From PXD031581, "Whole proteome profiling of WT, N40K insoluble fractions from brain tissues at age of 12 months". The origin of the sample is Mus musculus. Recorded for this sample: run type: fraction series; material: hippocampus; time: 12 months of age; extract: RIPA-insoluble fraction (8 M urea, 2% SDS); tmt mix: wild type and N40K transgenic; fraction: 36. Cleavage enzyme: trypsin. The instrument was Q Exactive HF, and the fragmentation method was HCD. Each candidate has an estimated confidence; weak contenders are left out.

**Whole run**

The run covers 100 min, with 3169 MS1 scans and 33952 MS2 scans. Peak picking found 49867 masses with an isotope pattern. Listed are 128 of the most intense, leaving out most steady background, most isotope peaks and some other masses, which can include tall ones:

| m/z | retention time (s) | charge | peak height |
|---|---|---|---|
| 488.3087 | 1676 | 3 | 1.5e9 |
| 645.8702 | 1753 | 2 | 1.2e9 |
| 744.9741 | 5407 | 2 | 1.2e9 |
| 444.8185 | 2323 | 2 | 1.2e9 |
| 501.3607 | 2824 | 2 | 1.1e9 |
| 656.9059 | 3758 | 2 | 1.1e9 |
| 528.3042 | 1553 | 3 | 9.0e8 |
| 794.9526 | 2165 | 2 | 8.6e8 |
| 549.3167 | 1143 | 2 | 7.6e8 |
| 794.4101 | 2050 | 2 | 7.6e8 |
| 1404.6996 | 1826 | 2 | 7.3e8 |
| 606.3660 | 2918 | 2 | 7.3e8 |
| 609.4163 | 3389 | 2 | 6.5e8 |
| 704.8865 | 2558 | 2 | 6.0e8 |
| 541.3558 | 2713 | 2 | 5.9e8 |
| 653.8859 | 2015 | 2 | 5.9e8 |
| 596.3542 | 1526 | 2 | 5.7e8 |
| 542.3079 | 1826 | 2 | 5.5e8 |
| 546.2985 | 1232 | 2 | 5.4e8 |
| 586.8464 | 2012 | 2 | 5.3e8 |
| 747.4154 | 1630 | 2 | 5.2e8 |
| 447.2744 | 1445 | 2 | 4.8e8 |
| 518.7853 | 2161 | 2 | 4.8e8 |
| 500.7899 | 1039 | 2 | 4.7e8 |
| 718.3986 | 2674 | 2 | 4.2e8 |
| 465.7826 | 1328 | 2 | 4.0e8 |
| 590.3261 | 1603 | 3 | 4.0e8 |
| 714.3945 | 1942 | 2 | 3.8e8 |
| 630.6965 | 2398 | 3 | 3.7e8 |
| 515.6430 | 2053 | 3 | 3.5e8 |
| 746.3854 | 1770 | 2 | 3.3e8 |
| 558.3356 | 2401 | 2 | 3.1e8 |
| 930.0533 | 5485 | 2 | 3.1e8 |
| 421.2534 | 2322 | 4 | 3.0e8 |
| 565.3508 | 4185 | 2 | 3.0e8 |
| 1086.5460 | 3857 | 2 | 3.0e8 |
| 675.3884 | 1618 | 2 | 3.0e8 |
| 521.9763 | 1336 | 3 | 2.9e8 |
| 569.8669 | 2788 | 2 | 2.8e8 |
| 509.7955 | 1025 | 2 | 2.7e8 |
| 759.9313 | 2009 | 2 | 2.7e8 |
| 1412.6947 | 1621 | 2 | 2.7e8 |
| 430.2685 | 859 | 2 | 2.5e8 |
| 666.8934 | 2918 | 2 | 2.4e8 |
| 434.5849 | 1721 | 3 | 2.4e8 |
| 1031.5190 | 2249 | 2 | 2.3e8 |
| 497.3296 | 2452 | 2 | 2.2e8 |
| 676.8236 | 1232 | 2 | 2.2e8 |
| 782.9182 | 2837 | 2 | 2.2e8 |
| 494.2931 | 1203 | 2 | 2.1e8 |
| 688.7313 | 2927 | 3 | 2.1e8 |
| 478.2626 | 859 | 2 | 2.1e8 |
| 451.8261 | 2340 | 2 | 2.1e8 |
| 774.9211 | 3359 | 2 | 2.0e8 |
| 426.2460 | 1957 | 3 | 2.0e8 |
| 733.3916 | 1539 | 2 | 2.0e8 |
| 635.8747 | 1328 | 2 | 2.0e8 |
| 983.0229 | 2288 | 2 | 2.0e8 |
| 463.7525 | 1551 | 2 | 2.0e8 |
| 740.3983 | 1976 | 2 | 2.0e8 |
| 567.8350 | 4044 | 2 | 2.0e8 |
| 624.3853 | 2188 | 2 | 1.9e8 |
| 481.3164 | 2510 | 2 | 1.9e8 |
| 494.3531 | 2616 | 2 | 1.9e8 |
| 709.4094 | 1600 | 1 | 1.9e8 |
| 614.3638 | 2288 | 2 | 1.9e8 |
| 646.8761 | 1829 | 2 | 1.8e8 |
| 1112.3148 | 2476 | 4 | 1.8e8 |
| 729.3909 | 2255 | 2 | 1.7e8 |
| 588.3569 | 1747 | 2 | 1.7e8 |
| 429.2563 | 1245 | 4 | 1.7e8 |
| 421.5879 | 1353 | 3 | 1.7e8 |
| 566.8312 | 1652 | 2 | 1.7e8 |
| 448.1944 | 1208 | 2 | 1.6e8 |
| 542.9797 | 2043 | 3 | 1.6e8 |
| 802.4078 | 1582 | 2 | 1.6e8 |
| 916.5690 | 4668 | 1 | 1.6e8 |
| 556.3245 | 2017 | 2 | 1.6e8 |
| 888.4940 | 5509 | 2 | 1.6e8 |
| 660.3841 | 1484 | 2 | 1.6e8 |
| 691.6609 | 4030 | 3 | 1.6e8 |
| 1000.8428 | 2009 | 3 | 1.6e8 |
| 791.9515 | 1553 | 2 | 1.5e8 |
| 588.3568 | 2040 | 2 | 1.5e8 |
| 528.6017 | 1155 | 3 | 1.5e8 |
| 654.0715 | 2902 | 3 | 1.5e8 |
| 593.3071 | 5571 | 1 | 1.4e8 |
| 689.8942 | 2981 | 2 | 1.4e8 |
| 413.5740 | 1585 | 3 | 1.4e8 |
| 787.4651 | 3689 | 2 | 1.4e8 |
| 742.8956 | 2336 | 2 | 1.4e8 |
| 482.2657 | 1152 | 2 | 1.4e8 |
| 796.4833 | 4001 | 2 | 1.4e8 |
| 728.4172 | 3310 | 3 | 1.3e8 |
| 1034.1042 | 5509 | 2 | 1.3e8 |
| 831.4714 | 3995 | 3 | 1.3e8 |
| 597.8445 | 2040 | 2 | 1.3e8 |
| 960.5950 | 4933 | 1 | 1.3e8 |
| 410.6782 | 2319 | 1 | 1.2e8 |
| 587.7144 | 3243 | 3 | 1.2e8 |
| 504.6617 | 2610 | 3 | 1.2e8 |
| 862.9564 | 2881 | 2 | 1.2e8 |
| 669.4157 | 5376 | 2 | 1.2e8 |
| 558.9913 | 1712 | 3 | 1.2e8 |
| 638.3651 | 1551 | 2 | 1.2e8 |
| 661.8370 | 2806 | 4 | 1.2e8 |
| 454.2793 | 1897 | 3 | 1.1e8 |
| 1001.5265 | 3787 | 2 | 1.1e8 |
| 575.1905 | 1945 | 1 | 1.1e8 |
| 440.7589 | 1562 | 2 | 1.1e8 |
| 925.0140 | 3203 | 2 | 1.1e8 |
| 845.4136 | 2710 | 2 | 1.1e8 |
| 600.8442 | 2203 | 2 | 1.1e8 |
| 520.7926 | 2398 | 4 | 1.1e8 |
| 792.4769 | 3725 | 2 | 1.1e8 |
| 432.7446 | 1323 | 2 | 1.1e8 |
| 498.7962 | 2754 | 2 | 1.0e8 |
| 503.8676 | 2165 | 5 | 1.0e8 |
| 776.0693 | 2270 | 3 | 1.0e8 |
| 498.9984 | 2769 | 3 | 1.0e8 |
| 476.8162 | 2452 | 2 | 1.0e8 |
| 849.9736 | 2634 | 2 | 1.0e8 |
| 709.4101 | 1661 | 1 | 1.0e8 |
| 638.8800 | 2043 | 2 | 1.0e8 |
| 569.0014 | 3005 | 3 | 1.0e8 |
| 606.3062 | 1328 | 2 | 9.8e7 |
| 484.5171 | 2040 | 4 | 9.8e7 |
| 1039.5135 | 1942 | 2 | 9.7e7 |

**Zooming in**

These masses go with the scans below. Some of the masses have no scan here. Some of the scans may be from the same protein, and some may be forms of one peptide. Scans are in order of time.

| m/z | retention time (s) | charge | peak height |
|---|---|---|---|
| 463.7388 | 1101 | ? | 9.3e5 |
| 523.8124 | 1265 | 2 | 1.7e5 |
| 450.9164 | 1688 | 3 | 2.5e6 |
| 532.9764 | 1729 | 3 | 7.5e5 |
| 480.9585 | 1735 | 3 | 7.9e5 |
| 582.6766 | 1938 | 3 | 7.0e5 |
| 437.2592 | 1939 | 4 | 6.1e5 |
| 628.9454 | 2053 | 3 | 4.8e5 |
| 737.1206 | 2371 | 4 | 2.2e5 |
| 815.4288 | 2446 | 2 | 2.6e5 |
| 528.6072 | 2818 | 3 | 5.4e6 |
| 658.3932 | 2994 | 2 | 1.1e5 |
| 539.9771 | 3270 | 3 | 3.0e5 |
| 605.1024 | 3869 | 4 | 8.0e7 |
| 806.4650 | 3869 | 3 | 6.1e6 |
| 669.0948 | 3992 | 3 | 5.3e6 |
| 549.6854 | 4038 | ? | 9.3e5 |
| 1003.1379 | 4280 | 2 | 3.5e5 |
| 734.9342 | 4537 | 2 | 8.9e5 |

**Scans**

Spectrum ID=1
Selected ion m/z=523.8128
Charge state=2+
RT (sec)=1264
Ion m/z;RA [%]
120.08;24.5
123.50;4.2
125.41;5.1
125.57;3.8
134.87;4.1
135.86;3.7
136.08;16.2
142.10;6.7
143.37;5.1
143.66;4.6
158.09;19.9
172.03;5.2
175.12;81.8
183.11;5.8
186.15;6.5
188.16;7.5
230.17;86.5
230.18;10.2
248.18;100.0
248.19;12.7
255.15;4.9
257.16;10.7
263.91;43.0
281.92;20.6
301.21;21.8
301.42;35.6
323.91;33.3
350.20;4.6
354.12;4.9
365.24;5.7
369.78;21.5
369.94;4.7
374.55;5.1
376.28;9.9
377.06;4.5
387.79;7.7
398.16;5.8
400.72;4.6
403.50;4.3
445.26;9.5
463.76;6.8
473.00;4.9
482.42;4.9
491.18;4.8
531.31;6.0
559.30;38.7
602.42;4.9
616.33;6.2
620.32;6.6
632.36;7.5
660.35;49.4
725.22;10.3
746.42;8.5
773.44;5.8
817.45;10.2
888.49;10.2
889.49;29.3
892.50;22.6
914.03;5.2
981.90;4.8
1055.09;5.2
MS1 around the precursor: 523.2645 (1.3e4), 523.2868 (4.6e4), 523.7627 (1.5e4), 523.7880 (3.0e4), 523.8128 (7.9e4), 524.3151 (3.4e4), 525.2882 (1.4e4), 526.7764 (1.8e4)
Peptide call: [+229.1629]-ASGNTLVR [80%]
From: Midasin (Mdn1, A2ANY6), if the peptide is right
Explained peaks: y1-NH3 158.09; y1 175.12; tag ion 230.17; y2-NH3 257.16; b1 301.21; b3 445.26; a4 531.31; b4 559.30; a5 632.36; b5 660.35; y7 746.42; b6 773.44

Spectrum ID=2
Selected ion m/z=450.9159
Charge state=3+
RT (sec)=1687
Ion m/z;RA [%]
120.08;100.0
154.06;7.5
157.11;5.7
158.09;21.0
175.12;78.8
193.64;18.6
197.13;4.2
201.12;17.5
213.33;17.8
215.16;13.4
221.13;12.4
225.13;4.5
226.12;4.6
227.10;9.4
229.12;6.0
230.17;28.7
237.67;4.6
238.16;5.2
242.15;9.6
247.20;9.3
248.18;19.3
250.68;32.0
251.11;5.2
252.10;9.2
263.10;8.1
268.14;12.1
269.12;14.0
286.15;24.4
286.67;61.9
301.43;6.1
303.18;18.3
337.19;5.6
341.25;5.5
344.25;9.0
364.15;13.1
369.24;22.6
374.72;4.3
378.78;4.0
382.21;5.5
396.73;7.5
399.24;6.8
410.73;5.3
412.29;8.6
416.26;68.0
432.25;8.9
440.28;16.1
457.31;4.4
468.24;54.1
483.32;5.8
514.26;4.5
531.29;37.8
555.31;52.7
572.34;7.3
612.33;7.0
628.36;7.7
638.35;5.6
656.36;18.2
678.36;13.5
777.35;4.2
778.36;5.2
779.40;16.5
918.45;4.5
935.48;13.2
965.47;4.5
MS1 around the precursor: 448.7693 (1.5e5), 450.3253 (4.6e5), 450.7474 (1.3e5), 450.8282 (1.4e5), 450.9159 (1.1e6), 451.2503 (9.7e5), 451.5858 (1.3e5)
Peptide call: [+229.1629]-RADTFDLQR [99%]
From: Dolichyl-diphosphooligosaccharide--protein glycosyltransferase subunit TUSC3 (Tusc3, Q8BTV1)
Explained peaks: Imm-F 120.08; y1-H2O 157.11; y1-NH3 158.09; y1 175.12; b1²⁺ 193.64; internal DL-CO 201.12; internal DL 229.12; tag ion 230.17; internal LQ 242.15; internal FD 263.10; y2-NH3 286.15; b3²⁺ 286.67; y2 303.18; b4²⁺ 337.19; internal DTF 364.15; y3-NH3 399.24; b5²⁺ 410.73; y3 416.26; b2-NH3 440.28; b2 457.31; b6²⁺ 468.24; y4-NH3 514.26; y4 531.29; b3-NH3 555.31; b3 572.34; b4-NH3 656.36; y5 678.36; y6 779.40; b6-NH3 918.45; b6 935.48; y8 965.47

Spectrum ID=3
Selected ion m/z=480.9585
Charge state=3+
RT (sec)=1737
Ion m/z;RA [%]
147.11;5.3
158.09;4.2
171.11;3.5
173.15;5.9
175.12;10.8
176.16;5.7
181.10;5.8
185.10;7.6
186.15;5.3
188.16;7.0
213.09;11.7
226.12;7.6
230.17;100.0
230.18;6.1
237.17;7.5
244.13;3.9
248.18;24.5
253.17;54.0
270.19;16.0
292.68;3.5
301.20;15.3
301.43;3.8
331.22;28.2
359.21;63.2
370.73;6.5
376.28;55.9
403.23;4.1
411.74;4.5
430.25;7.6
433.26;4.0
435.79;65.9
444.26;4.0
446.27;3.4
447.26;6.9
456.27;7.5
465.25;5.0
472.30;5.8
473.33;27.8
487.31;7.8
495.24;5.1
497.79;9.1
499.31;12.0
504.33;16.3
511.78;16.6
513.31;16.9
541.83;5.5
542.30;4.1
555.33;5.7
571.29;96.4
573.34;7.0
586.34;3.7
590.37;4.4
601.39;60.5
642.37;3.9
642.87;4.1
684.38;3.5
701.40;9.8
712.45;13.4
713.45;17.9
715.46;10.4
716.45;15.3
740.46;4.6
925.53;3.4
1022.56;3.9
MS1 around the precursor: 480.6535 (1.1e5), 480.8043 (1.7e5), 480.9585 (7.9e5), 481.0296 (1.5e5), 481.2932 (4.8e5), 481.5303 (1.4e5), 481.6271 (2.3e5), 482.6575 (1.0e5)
Peptide call: [+229.1629]-EPDIRPQK[+229.1629] [99%]
From: BRO1 domain-containing protein BROX (Brox, Q8K2Q7)
Explained peaks: internal PD 213.09; internal PQ 226.12; tag ion 230.17; internal IR 270.19; y3-NH3²⁺ 292.68; y3²⁺ 301.20; a1 331.22; b1 359.21; y4-NH3²⁺ 370.73; y1 376.28; y5²⁺ 435.79; b2 456.27; y2-NH3 487.31; y2 504.33; y7²⁺ 541.83; b3 571.29; y3 601.39; b4 684.38; y4-NH3 740.46

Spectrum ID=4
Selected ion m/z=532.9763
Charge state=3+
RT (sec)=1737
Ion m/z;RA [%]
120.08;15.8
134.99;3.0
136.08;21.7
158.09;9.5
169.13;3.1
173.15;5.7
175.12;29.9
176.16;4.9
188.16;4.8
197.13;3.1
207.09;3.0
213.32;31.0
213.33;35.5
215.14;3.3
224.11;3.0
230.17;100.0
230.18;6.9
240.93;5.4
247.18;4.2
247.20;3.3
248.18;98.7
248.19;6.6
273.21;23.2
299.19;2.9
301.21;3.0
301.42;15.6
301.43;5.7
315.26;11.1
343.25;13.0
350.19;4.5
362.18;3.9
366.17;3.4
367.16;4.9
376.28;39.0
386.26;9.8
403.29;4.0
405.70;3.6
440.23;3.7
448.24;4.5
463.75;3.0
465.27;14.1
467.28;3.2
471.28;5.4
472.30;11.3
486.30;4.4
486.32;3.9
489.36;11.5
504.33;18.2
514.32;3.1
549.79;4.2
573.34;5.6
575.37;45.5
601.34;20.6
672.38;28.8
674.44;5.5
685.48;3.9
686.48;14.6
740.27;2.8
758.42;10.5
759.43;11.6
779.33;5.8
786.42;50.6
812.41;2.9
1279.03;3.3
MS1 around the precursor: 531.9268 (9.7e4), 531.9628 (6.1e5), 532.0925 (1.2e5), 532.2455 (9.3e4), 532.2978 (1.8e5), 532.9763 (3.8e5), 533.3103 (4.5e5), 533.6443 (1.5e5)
Peptide call: [+229.1629]-IEEANHVAQK[+229.1629] [99%]
From: Isoform 7 of Disks large homolog 2 (Dlg2, Q91XM9-7)
Explained peaks: tag ion 230.17; a1 315.26; b1 343.25; y1 376.28; b2 472.30; y2-H2O 486.32; y2 504.33; a3 573.34; y3 575.37; b3 601.34; b4 672.38; y4 674.44; a5 758.42; b5 786.42

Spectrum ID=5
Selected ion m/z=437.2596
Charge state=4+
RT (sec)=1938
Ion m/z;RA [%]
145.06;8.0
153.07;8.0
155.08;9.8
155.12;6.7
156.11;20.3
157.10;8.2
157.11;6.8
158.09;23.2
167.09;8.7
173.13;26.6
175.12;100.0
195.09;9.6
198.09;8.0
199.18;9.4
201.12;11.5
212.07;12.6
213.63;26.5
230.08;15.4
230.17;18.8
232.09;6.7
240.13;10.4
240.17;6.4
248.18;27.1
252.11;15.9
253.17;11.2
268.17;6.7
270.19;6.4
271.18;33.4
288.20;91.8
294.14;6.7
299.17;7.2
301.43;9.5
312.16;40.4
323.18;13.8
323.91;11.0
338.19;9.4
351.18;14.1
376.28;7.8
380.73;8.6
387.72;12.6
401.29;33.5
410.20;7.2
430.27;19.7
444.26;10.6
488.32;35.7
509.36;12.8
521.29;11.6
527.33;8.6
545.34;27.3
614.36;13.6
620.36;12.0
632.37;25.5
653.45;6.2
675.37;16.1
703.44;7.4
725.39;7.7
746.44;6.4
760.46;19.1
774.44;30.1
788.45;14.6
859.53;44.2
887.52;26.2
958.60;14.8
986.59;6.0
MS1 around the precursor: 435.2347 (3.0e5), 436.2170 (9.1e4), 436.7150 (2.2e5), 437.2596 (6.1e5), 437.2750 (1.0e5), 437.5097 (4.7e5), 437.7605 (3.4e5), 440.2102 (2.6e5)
Peptide call: no reliable match

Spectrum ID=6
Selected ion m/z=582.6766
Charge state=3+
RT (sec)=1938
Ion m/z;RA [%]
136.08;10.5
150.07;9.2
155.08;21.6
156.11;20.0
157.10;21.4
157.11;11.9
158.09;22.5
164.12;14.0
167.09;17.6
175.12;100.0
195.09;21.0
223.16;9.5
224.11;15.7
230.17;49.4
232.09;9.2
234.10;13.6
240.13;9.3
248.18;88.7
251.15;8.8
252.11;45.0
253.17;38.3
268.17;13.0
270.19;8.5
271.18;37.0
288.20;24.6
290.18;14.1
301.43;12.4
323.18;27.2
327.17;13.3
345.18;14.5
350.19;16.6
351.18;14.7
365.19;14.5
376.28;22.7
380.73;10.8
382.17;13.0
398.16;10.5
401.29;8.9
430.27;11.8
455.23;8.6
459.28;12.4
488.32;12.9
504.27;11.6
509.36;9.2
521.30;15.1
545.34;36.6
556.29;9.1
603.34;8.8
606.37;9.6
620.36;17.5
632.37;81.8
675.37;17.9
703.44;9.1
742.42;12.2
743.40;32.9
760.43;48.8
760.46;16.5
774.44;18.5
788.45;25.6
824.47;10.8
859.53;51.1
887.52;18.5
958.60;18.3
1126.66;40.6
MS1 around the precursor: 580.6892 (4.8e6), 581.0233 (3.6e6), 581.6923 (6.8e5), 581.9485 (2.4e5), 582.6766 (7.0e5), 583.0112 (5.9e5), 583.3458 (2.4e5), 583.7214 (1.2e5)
Peptide call: [+229.1629]-IQRM[+15.9949]LAITANTLR [25%]
From: Dynamin-like GTPase OPA1, mitochondrial (Opa1, P58281), if the peptide is right
Explained peaks: y1-NH3 158.09; y1 175.12; y2-NH3 271.18; y2 288.20; y6 675.37; b4 774.44; y7 788.45; a5 859.53; b5 887.52

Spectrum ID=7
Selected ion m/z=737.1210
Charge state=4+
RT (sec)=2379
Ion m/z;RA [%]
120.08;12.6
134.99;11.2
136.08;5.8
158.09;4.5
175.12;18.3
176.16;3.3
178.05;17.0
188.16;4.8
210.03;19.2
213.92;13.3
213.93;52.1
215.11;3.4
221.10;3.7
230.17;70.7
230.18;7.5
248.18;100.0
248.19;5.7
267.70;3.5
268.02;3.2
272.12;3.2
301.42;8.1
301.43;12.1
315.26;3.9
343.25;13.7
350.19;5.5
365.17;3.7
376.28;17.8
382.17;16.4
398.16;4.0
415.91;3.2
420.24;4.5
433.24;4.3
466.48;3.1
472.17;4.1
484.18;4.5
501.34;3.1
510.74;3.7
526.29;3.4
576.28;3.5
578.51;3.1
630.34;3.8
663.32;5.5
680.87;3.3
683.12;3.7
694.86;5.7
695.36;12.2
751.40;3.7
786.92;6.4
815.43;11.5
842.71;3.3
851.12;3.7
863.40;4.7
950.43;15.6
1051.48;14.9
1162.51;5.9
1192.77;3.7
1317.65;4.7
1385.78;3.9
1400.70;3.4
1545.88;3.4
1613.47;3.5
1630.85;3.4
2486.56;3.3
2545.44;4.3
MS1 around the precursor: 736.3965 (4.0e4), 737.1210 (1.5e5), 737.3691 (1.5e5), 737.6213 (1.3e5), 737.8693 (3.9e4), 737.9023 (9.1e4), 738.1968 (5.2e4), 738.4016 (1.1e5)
Peptide call: [+229.1629]-NNRQPYAVSELAGHQTSAESWGTGR [99%]
From: Large ribosomal subunit protein uL4 (Rpl4, Q9D8E6)
Explained peaks: Imm-Y 136.08; y1-NH3 158.09; y1 175.12; y2-NH3 215.11; tag ion 230.17; b5²⁺ 420.24; y5 576.28; b9²⁺ 630.34; y6 663.32; b10²⁺ 694.86; b11²⁺ 751.40; b12²⁺ 786.92; b13²⁺ 815.43; y8 863.40; y9 950.43; y10 1051.48; y11-NH3 1162.51

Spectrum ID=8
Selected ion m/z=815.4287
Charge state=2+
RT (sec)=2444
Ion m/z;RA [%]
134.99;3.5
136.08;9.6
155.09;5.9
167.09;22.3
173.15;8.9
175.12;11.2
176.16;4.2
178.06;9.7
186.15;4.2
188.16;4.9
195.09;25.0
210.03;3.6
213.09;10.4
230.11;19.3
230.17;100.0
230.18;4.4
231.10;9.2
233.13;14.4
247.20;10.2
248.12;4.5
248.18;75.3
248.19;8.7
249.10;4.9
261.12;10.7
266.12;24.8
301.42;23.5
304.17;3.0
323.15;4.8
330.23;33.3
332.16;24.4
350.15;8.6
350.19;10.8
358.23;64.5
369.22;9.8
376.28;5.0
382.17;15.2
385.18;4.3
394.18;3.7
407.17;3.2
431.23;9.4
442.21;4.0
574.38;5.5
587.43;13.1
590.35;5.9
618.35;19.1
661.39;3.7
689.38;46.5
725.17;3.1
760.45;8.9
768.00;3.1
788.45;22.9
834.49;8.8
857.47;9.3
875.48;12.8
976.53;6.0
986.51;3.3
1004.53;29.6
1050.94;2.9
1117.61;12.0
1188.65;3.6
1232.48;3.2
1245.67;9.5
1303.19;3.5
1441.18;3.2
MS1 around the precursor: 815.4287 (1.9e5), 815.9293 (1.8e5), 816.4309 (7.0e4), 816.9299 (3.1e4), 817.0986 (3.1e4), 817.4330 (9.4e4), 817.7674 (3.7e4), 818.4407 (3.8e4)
Peptide call: [+229.1629]-QPYAVSELAGHQT [99%]
From: Large ribosomal subunit protein uL4 (Rpl4, Q9D8E6)
Explained peaks: Imm-Y 136.08; y2-H2O 230.11; tag ion 230.17; y2-NH3 231.10; y2 248.12; internal AGH 266.12; internal GHQ 323.15; a1 330.23; internal PYA 332.16; b1 358.23; y3 385.18; internal AGHQ 394.18; internal PYAV 431.23; y4 442.21; a3 590.35; b3 618.35; a4 661.39; b4 689.38; a5 760.45; b5 788.45; b6-H2O 857.47; b6 875.48; a7 976.53; b7-H2O 986.51; b7 1004.53; b8 1117.61; b9 1188.65; b10 1245.67

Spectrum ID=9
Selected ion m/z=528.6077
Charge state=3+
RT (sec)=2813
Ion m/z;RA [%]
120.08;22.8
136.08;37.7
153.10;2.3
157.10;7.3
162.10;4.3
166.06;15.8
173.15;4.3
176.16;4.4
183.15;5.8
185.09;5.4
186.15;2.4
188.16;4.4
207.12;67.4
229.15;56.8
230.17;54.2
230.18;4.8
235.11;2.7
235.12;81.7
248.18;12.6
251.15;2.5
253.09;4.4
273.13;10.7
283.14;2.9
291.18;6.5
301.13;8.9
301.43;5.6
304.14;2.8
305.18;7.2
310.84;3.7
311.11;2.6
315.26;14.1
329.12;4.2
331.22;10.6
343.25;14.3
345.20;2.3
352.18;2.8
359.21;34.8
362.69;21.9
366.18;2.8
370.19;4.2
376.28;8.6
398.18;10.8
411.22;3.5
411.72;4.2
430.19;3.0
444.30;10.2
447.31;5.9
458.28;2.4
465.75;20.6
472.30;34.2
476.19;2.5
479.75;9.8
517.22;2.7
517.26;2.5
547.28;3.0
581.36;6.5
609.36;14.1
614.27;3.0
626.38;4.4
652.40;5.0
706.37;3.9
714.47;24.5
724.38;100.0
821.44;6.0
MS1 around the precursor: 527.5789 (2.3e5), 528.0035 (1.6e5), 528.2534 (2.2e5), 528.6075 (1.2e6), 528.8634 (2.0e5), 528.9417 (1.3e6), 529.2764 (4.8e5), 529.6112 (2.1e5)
Peptide call: [+229.1629]-ELHDPHYFSPI [99%]
From: Clusterin (Clu, Q06890)
Explained peaks: Imm-F 120.08; Imm-Y 136.08; internal SP-CO 157.10; internal SP 185.09; internal PH-CO 207.12; y2 229.15; tag ion 230.17; internal FS 235.11; internal PH 235.12; internal LH 251.15; internal HD 253.09; internal HY-CO 273.13; internal HY 301.13; b3²⁺ 305.18; a1 331.22; b1 359.21; b4²⁺ 362.69; internal LHD 366.18; internal PHY 398.18; b5²⁺ 411.22; a2 444.30; b2 472.30; b6²⁺ 479.75; a3 581.36; b3 609.36; b4-H2O 706.37; b4 724.38; b5 821.44

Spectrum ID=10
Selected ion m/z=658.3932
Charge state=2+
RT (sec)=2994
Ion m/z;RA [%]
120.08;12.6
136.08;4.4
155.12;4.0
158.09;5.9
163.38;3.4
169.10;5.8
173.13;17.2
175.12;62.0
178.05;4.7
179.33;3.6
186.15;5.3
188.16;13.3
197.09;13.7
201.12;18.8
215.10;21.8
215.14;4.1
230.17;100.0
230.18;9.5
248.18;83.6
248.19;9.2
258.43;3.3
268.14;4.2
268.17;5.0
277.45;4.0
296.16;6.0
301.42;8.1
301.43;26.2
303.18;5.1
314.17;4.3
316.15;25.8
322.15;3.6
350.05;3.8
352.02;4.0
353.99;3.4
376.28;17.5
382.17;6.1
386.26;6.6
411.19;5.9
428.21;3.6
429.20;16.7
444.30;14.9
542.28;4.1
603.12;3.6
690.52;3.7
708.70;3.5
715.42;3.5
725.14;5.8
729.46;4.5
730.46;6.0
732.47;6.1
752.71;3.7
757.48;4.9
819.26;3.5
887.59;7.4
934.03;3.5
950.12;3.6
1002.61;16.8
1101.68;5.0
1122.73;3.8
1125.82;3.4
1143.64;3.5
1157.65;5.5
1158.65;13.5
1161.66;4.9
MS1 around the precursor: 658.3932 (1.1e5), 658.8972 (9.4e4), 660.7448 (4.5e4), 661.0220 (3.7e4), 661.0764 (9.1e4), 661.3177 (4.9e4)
Peptide call: [+42.0106]-ATVDLEK[+229.1629]LR [99%]
From: ATP-dependent 6-phosphofructokinase, liver type (Pfkl, P12382)
Explained peaks: y1-NH3 158.09; y1 175.12; b2-H2O 197.09; b2 215.10; tag ion 230.17; b3-H2O 296.16; b3 314.17; internal TVD 316.15; b4-H2O 411.19; b4 429.20; y5²⁺ 444.30; b5 542.28; internal DLEK[+229.1629] 715.42; y4-NH3 757.48; y5 887.59; y6 1002.61; y7 1101.68

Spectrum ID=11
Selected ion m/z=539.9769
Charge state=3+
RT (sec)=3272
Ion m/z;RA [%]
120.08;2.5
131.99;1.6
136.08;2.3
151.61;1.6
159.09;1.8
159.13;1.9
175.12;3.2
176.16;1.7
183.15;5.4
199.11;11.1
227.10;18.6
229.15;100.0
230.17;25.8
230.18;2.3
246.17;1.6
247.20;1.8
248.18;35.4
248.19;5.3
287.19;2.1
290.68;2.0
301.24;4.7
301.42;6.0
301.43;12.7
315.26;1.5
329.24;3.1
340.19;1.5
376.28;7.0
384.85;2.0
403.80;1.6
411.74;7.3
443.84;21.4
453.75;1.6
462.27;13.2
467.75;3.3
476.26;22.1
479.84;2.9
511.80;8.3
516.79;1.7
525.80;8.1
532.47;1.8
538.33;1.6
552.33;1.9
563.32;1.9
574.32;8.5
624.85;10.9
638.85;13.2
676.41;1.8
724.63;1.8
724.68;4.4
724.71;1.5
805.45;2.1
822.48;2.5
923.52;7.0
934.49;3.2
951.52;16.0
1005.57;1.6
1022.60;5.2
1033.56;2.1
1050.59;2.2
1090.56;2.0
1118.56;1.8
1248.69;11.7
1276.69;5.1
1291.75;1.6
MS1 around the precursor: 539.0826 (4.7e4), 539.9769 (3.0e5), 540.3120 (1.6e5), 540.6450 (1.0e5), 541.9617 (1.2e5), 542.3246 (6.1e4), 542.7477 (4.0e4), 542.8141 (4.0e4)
Peptide call: [+229.1629]-GHRIEEVPELPL [99%]
From: Large ribosomal subunit protein uL4 (Rpl4, Q9D8E6)
Explained peaks: internal PE-CO 199.11; internal PE 227.10; y2 229.15; tag ion 230.17; b1 287.19; b3²⁺ 290.68; internal PEL 340.19; b5²⁺ 411.74; b6-NH3²⁺ 467.75; b6²⁺ 476.26; b7-H2O²⁺ 516.79; b7²⁺ 525.80; b3-NH3 563.32; b8²⁺ 574.32; b9²⁺ 638.85; b4-NH3 676.41; b5-NH3 805.45; b5 822.48; a6 923.52; b6-NH3 934.49; b6 951.52; a7 1022.60; b7-NH3 1033.56; b7 1050.59; a9 1248.69; b9 1276.69

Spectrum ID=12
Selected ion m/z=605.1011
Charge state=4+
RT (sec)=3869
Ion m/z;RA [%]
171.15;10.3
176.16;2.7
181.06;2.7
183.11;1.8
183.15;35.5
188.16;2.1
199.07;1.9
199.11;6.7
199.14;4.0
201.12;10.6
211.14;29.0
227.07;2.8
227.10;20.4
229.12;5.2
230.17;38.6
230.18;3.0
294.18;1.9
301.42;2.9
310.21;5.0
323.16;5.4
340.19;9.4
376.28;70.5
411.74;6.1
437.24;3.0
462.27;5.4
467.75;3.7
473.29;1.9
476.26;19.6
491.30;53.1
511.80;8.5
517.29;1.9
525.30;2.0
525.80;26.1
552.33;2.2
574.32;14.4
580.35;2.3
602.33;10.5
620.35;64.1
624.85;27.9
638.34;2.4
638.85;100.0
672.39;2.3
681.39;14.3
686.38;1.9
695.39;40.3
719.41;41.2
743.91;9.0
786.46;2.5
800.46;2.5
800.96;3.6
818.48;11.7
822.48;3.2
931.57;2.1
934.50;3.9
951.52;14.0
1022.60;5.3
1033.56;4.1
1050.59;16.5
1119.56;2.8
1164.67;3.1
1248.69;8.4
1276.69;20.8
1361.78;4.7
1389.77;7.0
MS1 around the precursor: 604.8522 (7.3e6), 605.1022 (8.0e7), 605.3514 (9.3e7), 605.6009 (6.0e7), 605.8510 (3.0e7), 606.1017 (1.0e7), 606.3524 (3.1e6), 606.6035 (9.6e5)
Against scan 11, the neutral mass is about 799.47 Da heavier. The peaks in common include scan 11's b5²⁺, b6, b6²⁺, b7, b7²⁺, b8²⁺, b9 and b9²⁺.
Peptide call: [+229.1629]-GHRIEEVPELPLVVEDK[+229.1629] [99%]
From: Large ribosomal subunit protein uL4 (Rpl4, Q9D8E6)
Explained peaks: internal VV-CO 171.15; internal LP-CO 183.15; internal PE-CO 199.11; internal VV 199.14; internal EV-CO 201.12; internal LP 211.14; internal PE 227.10; internal EV 229.12; tag ion 230.17; internal PLV 310.21; internal PEL 340.19; y1 376.28; b5²⁺ 411.74; internal PELP 437.24; b6-NH3²⁺ 467.75; y2-H2O 473.29; b6²⁺ 476.26; y2 491.30; b7-NH3²⁺ 517.29; b7²⁺ 525.80; b8²⁺ 574.32; b3 580.35; y3-H2O 602.33; y3 620.35; b9²⁺ 638.85; b10-H2O²⁺ 686.38; b10²⁺ 695.39; y4 719.41; b11²⁺ 743.91; b12²⁺ 800.46; b12²⁺ isotope 800.96; y5 818.48; b5 822.48; y6 931.57; b6-NH3 934.50; b6 951.52; a7 1022.60; b7-NH3 1033.56; b7 1050.59; a9 1248.69; b9 1276.69; a10 1361.78; b10 1389.77

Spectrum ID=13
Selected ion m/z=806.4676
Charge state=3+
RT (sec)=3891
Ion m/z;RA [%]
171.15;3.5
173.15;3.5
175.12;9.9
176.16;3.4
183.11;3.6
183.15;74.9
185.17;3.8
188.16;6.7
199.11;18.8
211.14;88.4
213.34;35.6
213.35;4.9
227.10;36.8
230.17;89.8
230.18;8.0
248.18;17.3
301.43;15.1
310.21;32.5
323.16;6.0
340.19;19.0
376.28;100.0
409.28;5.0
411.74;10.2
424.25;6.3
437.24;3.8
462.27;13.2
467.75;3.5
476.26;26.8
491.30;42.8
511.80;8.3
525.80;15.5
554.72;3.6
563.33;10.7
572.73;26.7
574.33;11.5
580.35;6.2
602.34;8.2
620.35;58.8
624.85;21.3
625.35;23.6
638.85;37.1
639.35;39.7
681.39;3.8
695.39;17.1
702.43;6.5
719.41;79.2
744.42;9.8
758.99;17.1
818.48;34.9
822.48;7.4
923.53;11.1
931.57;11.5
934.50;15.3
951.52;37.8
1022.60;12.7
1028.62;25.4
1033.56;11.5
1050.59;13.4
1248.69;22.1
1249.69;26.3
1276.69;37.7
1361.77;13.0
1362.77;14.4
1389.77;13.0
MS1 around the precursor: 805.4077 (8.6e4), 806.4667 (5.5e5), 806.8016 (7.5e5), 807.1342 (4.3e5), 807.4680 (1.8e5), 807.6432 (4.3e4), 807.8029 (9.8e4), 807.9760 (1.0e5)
Same neutral mass as scan 12, in a different charge state and at about the same time. The peaks in common include scan 12's b10, b10²⁺, y1, y2, y3, y4, y5 and y6.
Peptide call: [+229.1629]-GHRIEEVPELPLVVEDK[+229.1629] [99%]
From: Large ribosomal subunit protein uL4 (Rpl4, Q9D8E6)
Explained peaks: internal LP-CO 183.15; internal PE-CO 199.11; internal LP 211.14; internal PE 227.10; tag ion 230.17; internal PLV 310.21; internal PEL 340.19; y1 376.28; internal PLVV 409.28; b5²⁺ 411.74; b2 424.25; internal PELP 437.24; b6-NH3²⁺ 467.75; b6²⁺ 476.26; y2 491.30; b7²⁺ 525.80; b3-NH3 563.33; b8²⁺ 574.33; b3 580.35; y3-H2O 602.34; y3 620.35; b9²⁺ 638.85; b9²⁺ isotope 639.35; b10²⁺ 695.39; y4 719.41; y5 818.48; b5 822.48; a6 923.53; y6 931.57; b6-NH3 934.50; b6 951.52; a7 1022.60; y7 1028.62; b7-NH3 1033.56; b7 1050.59; a9 1248.69; a9 isotope 1249.69; b9 1276.69; a10 1361.77; a10 isotope 1362.77; b10 1389.77

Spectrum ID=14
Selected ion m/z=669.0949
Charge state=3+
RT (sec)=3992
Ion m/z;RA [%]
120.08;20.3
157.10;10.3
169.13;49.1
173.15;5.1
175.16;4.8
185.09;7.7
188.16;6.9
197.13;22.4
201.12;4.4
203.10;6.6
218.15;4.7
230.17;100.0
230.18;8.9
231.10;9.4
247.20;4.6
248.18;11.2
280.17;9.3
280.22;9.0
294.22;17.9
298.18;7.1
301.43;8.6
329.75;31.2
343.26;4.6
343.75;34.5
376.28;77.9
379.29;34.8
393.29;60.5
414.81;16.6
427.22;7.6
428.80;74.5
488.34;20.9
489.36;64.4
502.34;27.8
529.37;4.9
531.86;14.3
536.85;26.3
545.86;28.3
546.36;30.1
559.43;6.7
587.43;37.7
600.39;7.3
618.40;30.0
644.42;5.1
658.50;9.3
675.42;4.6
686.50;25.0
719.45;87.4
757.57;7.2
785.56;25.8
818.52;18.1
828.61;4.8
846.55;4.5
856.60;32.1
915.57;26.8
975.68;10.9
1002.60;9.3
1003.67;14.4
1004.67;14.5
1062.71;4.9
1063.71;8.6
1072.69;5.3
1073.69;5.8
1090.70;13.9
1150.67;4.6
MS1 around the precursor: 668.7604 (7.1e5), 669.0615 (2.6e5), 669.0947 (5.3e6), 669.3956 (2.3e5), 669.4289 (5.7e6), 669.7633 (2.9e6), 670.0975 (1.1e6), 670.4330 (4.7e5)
Peptide call: [+229.1629]-K[+229.1629]VVAFSPVTELK[+229.1629] [99%]
From: ATP-dependent 6-phosphofructokinase, liver type (Pfkl, P12382)
Explained peaks: Imm-F 120.08; internal SP-CO 157.10; internal PV-CO 169.13; internal SP 185.09; internal PV 197.13; internal VT 201.12; internal TE-CO 203.10; tag ion 230.17; internal TE 231.10; internal PVT-H2O 280.17; b1²⁺ 294.22; internal PVT 298.18; b2²⁺ 343.75; y1 376.28; b3²⁺ 393.29; internal PVTE 427.22; b4²⁺ 428.80; y2 489.36; b5²⁺ 502.34; b6-H2O²⁺ 536.85; b6²⁺ 545.86; b6²⁺ isotope 546.36; a1 559.43; b1 587.43; y3-H2O 600.39; y3 618.40; a2 658.50; b2 686.50; y4 719.45; a3 757.57; b3 785.56; y5 818.52; a4 828.61; b4 856.60; y6 915.57; a5 975.68; y7 1002.60; b5 1003.67; b5 isotope 1004.67; a6 1062.71; b6-H2O 1072.69; b6-H2O isotope 1073.69; b6 1090.70

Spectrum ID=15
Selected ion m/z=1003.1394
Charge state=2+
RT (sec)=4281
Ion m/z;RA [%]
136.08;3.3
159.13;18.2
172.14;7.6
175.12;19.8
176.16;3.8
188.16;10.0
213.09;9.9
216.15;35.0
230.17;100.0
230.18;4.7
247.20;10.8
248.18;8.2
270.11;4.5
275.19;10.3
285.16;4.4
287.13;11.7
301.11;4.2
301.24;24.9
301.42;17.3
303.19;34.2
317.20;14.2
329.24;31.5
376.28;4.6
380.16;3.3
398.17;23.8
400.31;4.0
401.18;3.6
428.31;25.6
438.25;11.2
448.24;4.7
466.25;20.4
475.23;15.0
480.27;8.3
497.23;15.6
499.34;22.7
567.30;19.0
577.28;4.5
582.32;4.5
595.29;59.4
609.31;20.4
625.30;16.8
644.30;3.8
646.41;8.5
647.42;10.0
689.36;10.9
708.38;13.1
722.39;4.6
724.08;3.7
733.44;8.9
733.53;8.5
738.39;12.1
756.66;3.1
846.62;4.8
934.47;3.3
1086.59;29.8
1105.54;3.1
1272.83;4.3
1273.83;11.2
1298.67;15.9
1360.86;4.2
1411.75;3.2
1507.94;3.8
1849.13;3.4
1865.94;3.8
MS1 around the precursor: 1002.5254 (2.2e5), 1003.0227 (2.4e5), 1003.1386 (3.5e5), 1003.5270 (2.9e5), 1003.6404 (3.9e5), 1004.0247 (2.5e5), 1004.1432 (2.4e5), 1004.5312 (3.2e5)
Peptide call: [+229.1629]-VVAFSPVTELK[+229.1629]K[+229.1629] [99%]
From: ATP-dependent 6-phosphofructokinase, liver type (Pfkl, P12382)
Explained peaks: tag ion 230.17; a1 301.24; b1 329.24; y1 376.28; a2 400.31; b2 428.31; b3 499.34; b4 646.41; b5 733.44; y2 733.53; y3 846.62; y7 1272.83

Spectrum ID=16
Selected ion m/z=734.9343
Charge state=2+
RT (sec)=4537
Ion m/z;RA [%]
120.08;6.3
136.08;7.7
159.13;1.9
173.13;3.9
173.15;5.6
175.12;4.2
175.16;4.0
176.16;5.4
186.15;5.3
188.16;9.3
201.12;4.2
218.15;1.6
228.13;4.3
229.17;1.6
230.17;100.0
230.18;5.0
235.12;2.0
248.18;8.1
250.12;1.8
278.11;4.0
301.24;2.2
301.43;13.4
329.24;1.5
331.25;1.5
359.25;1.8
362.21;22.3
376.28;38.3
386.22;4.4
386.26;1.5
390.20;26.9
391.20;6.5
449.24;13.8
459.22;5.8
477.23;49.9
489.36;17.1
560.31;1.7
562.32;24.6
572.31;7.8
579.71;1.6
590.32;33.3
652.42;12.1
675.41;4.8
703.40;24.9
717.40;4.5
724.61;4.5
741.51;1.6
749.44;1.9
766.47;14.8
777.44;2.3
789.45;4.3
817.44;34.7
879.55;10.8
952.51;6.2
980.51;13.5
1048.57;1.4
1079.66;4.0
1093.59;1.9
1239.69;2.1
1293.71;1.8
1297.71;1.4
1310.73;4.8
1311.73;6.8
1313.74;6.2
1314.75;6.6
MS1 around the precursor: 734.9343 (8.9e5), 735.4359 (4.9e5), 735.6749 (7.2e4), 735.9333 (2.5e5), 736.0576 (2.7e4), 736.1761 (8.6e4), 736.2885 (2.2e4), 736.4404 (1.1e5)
Peptide call: [+229.1629]-C[+57.0215]SILNYLK[+229.1629] [99%]
From: Glutamate--cysteine ligase catalytic subunit (Gclc, P97494)
Explained peaks: Imm-Y 136.08; internal SI-CO 173.13; internal SI 201.12; internal LN 228.13; tag ion 230.17; internal NY-CO 250.12; internal NY 278.11; y1-NH3 359.25; a1 362.21; y1 376.28; b1 390.20; internal LNY 391.20; a2 449.24; b2-H2O 459.22; b2 477.23; y2 489.36; a3 562.32; b3-H2O 572.31; b3 590.32; y3 652.42; a4 675.41; b4 703.40; y4-NH3 749.44; y4 766.47; a5 789.45; b5 817.44; y5 879.55; a6 952.51; b6 980.51; y7 1079.66; b7 1093.59

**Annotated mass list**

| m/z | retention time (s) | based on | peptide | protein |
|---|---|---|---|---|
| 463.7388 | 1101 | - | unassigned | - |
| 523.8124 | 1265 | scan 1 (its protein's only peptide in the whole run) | [+229.1629]-ASGNTLVR (uncertain) | Mdn1, if the peptide is right (rests on one peptide) |
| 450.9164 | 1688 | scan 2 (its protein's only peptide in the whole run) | [+229.1629]-RADTFDLQR | Tusc3 (rests on one peptide) |
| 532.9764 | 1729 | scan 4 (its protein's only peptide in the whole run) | [+229.1629]-IEEANHVAQK[+229.1629] | Dlg2 (rests on one peptide) |
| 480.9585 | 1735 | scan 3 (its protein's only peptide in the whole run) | [+229.1629]-EPDIRPQK[+229.1629] | Brox (rests on one peptide) |
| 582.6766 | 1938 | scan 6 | [+229.1629]-IQRM[+15.9949]LAITANTLR (only a guess) | Opa1, if the peptide is right |
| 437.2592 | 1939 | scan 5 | unassigned | - |
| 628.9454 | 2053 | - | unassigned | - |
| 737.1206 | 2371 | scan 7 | [+229.1629]-NNRQPYAVSELAGHQTSAESWGTGR | Rpl4 |
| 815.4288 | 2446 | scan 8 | [+229.1629]-QPYAVSELAGHQT | Rpl4 |
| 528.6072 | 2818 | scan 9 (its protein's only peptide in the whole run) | [+229.1629]-ELHDPHYFSPI | Clu (rests on one peptide) |
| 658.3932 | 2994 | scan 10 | [+42.0106]-ATVDLEK[+229.1629]LR | Pfkl |
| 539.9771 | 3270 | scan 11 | [+229.1629]-GHRIEEVPELPL | Rpl4 |
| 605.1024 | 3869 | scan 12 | [+229.1629]-GHRIEEVPELPLVVEDK[+229.1629] | Rpl4 |
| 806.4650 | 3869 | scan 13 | [+229.1629]-GHRIEEVPELPLVVEDK[+229.1629] | Rpl4 |
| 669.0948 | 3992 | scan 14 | [+229.1629]-K[+229.1629]VVAFSPVTELK[+229.1629] | Pfkl |
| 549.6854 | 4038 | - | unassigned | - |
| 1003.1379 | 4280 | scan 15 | [+229.1629]-VVAFSPVTELK[+229.1629]K[+229.1629] | Pfkl |
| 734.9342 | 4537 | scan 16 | [+229.1629]-C[+57.0215]SILNYLK[+229.1629] | Gclc |

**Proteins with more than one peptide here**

- Scans 7, 8, 11, 12 and 13: 4 peptides of Large ribosomal subunit protein uL4 (Rpl4, Q9D8E6). These scans cover residues 47-71 and 141-157 of its 419 residues.
- Scans 10, 14 and 15: 3 peptides of ATP-dependent 6-phosphofructokinase, liver type (Pfkl, P12382). These scans cover residues 2-10 and 715-727 of its 780 residues.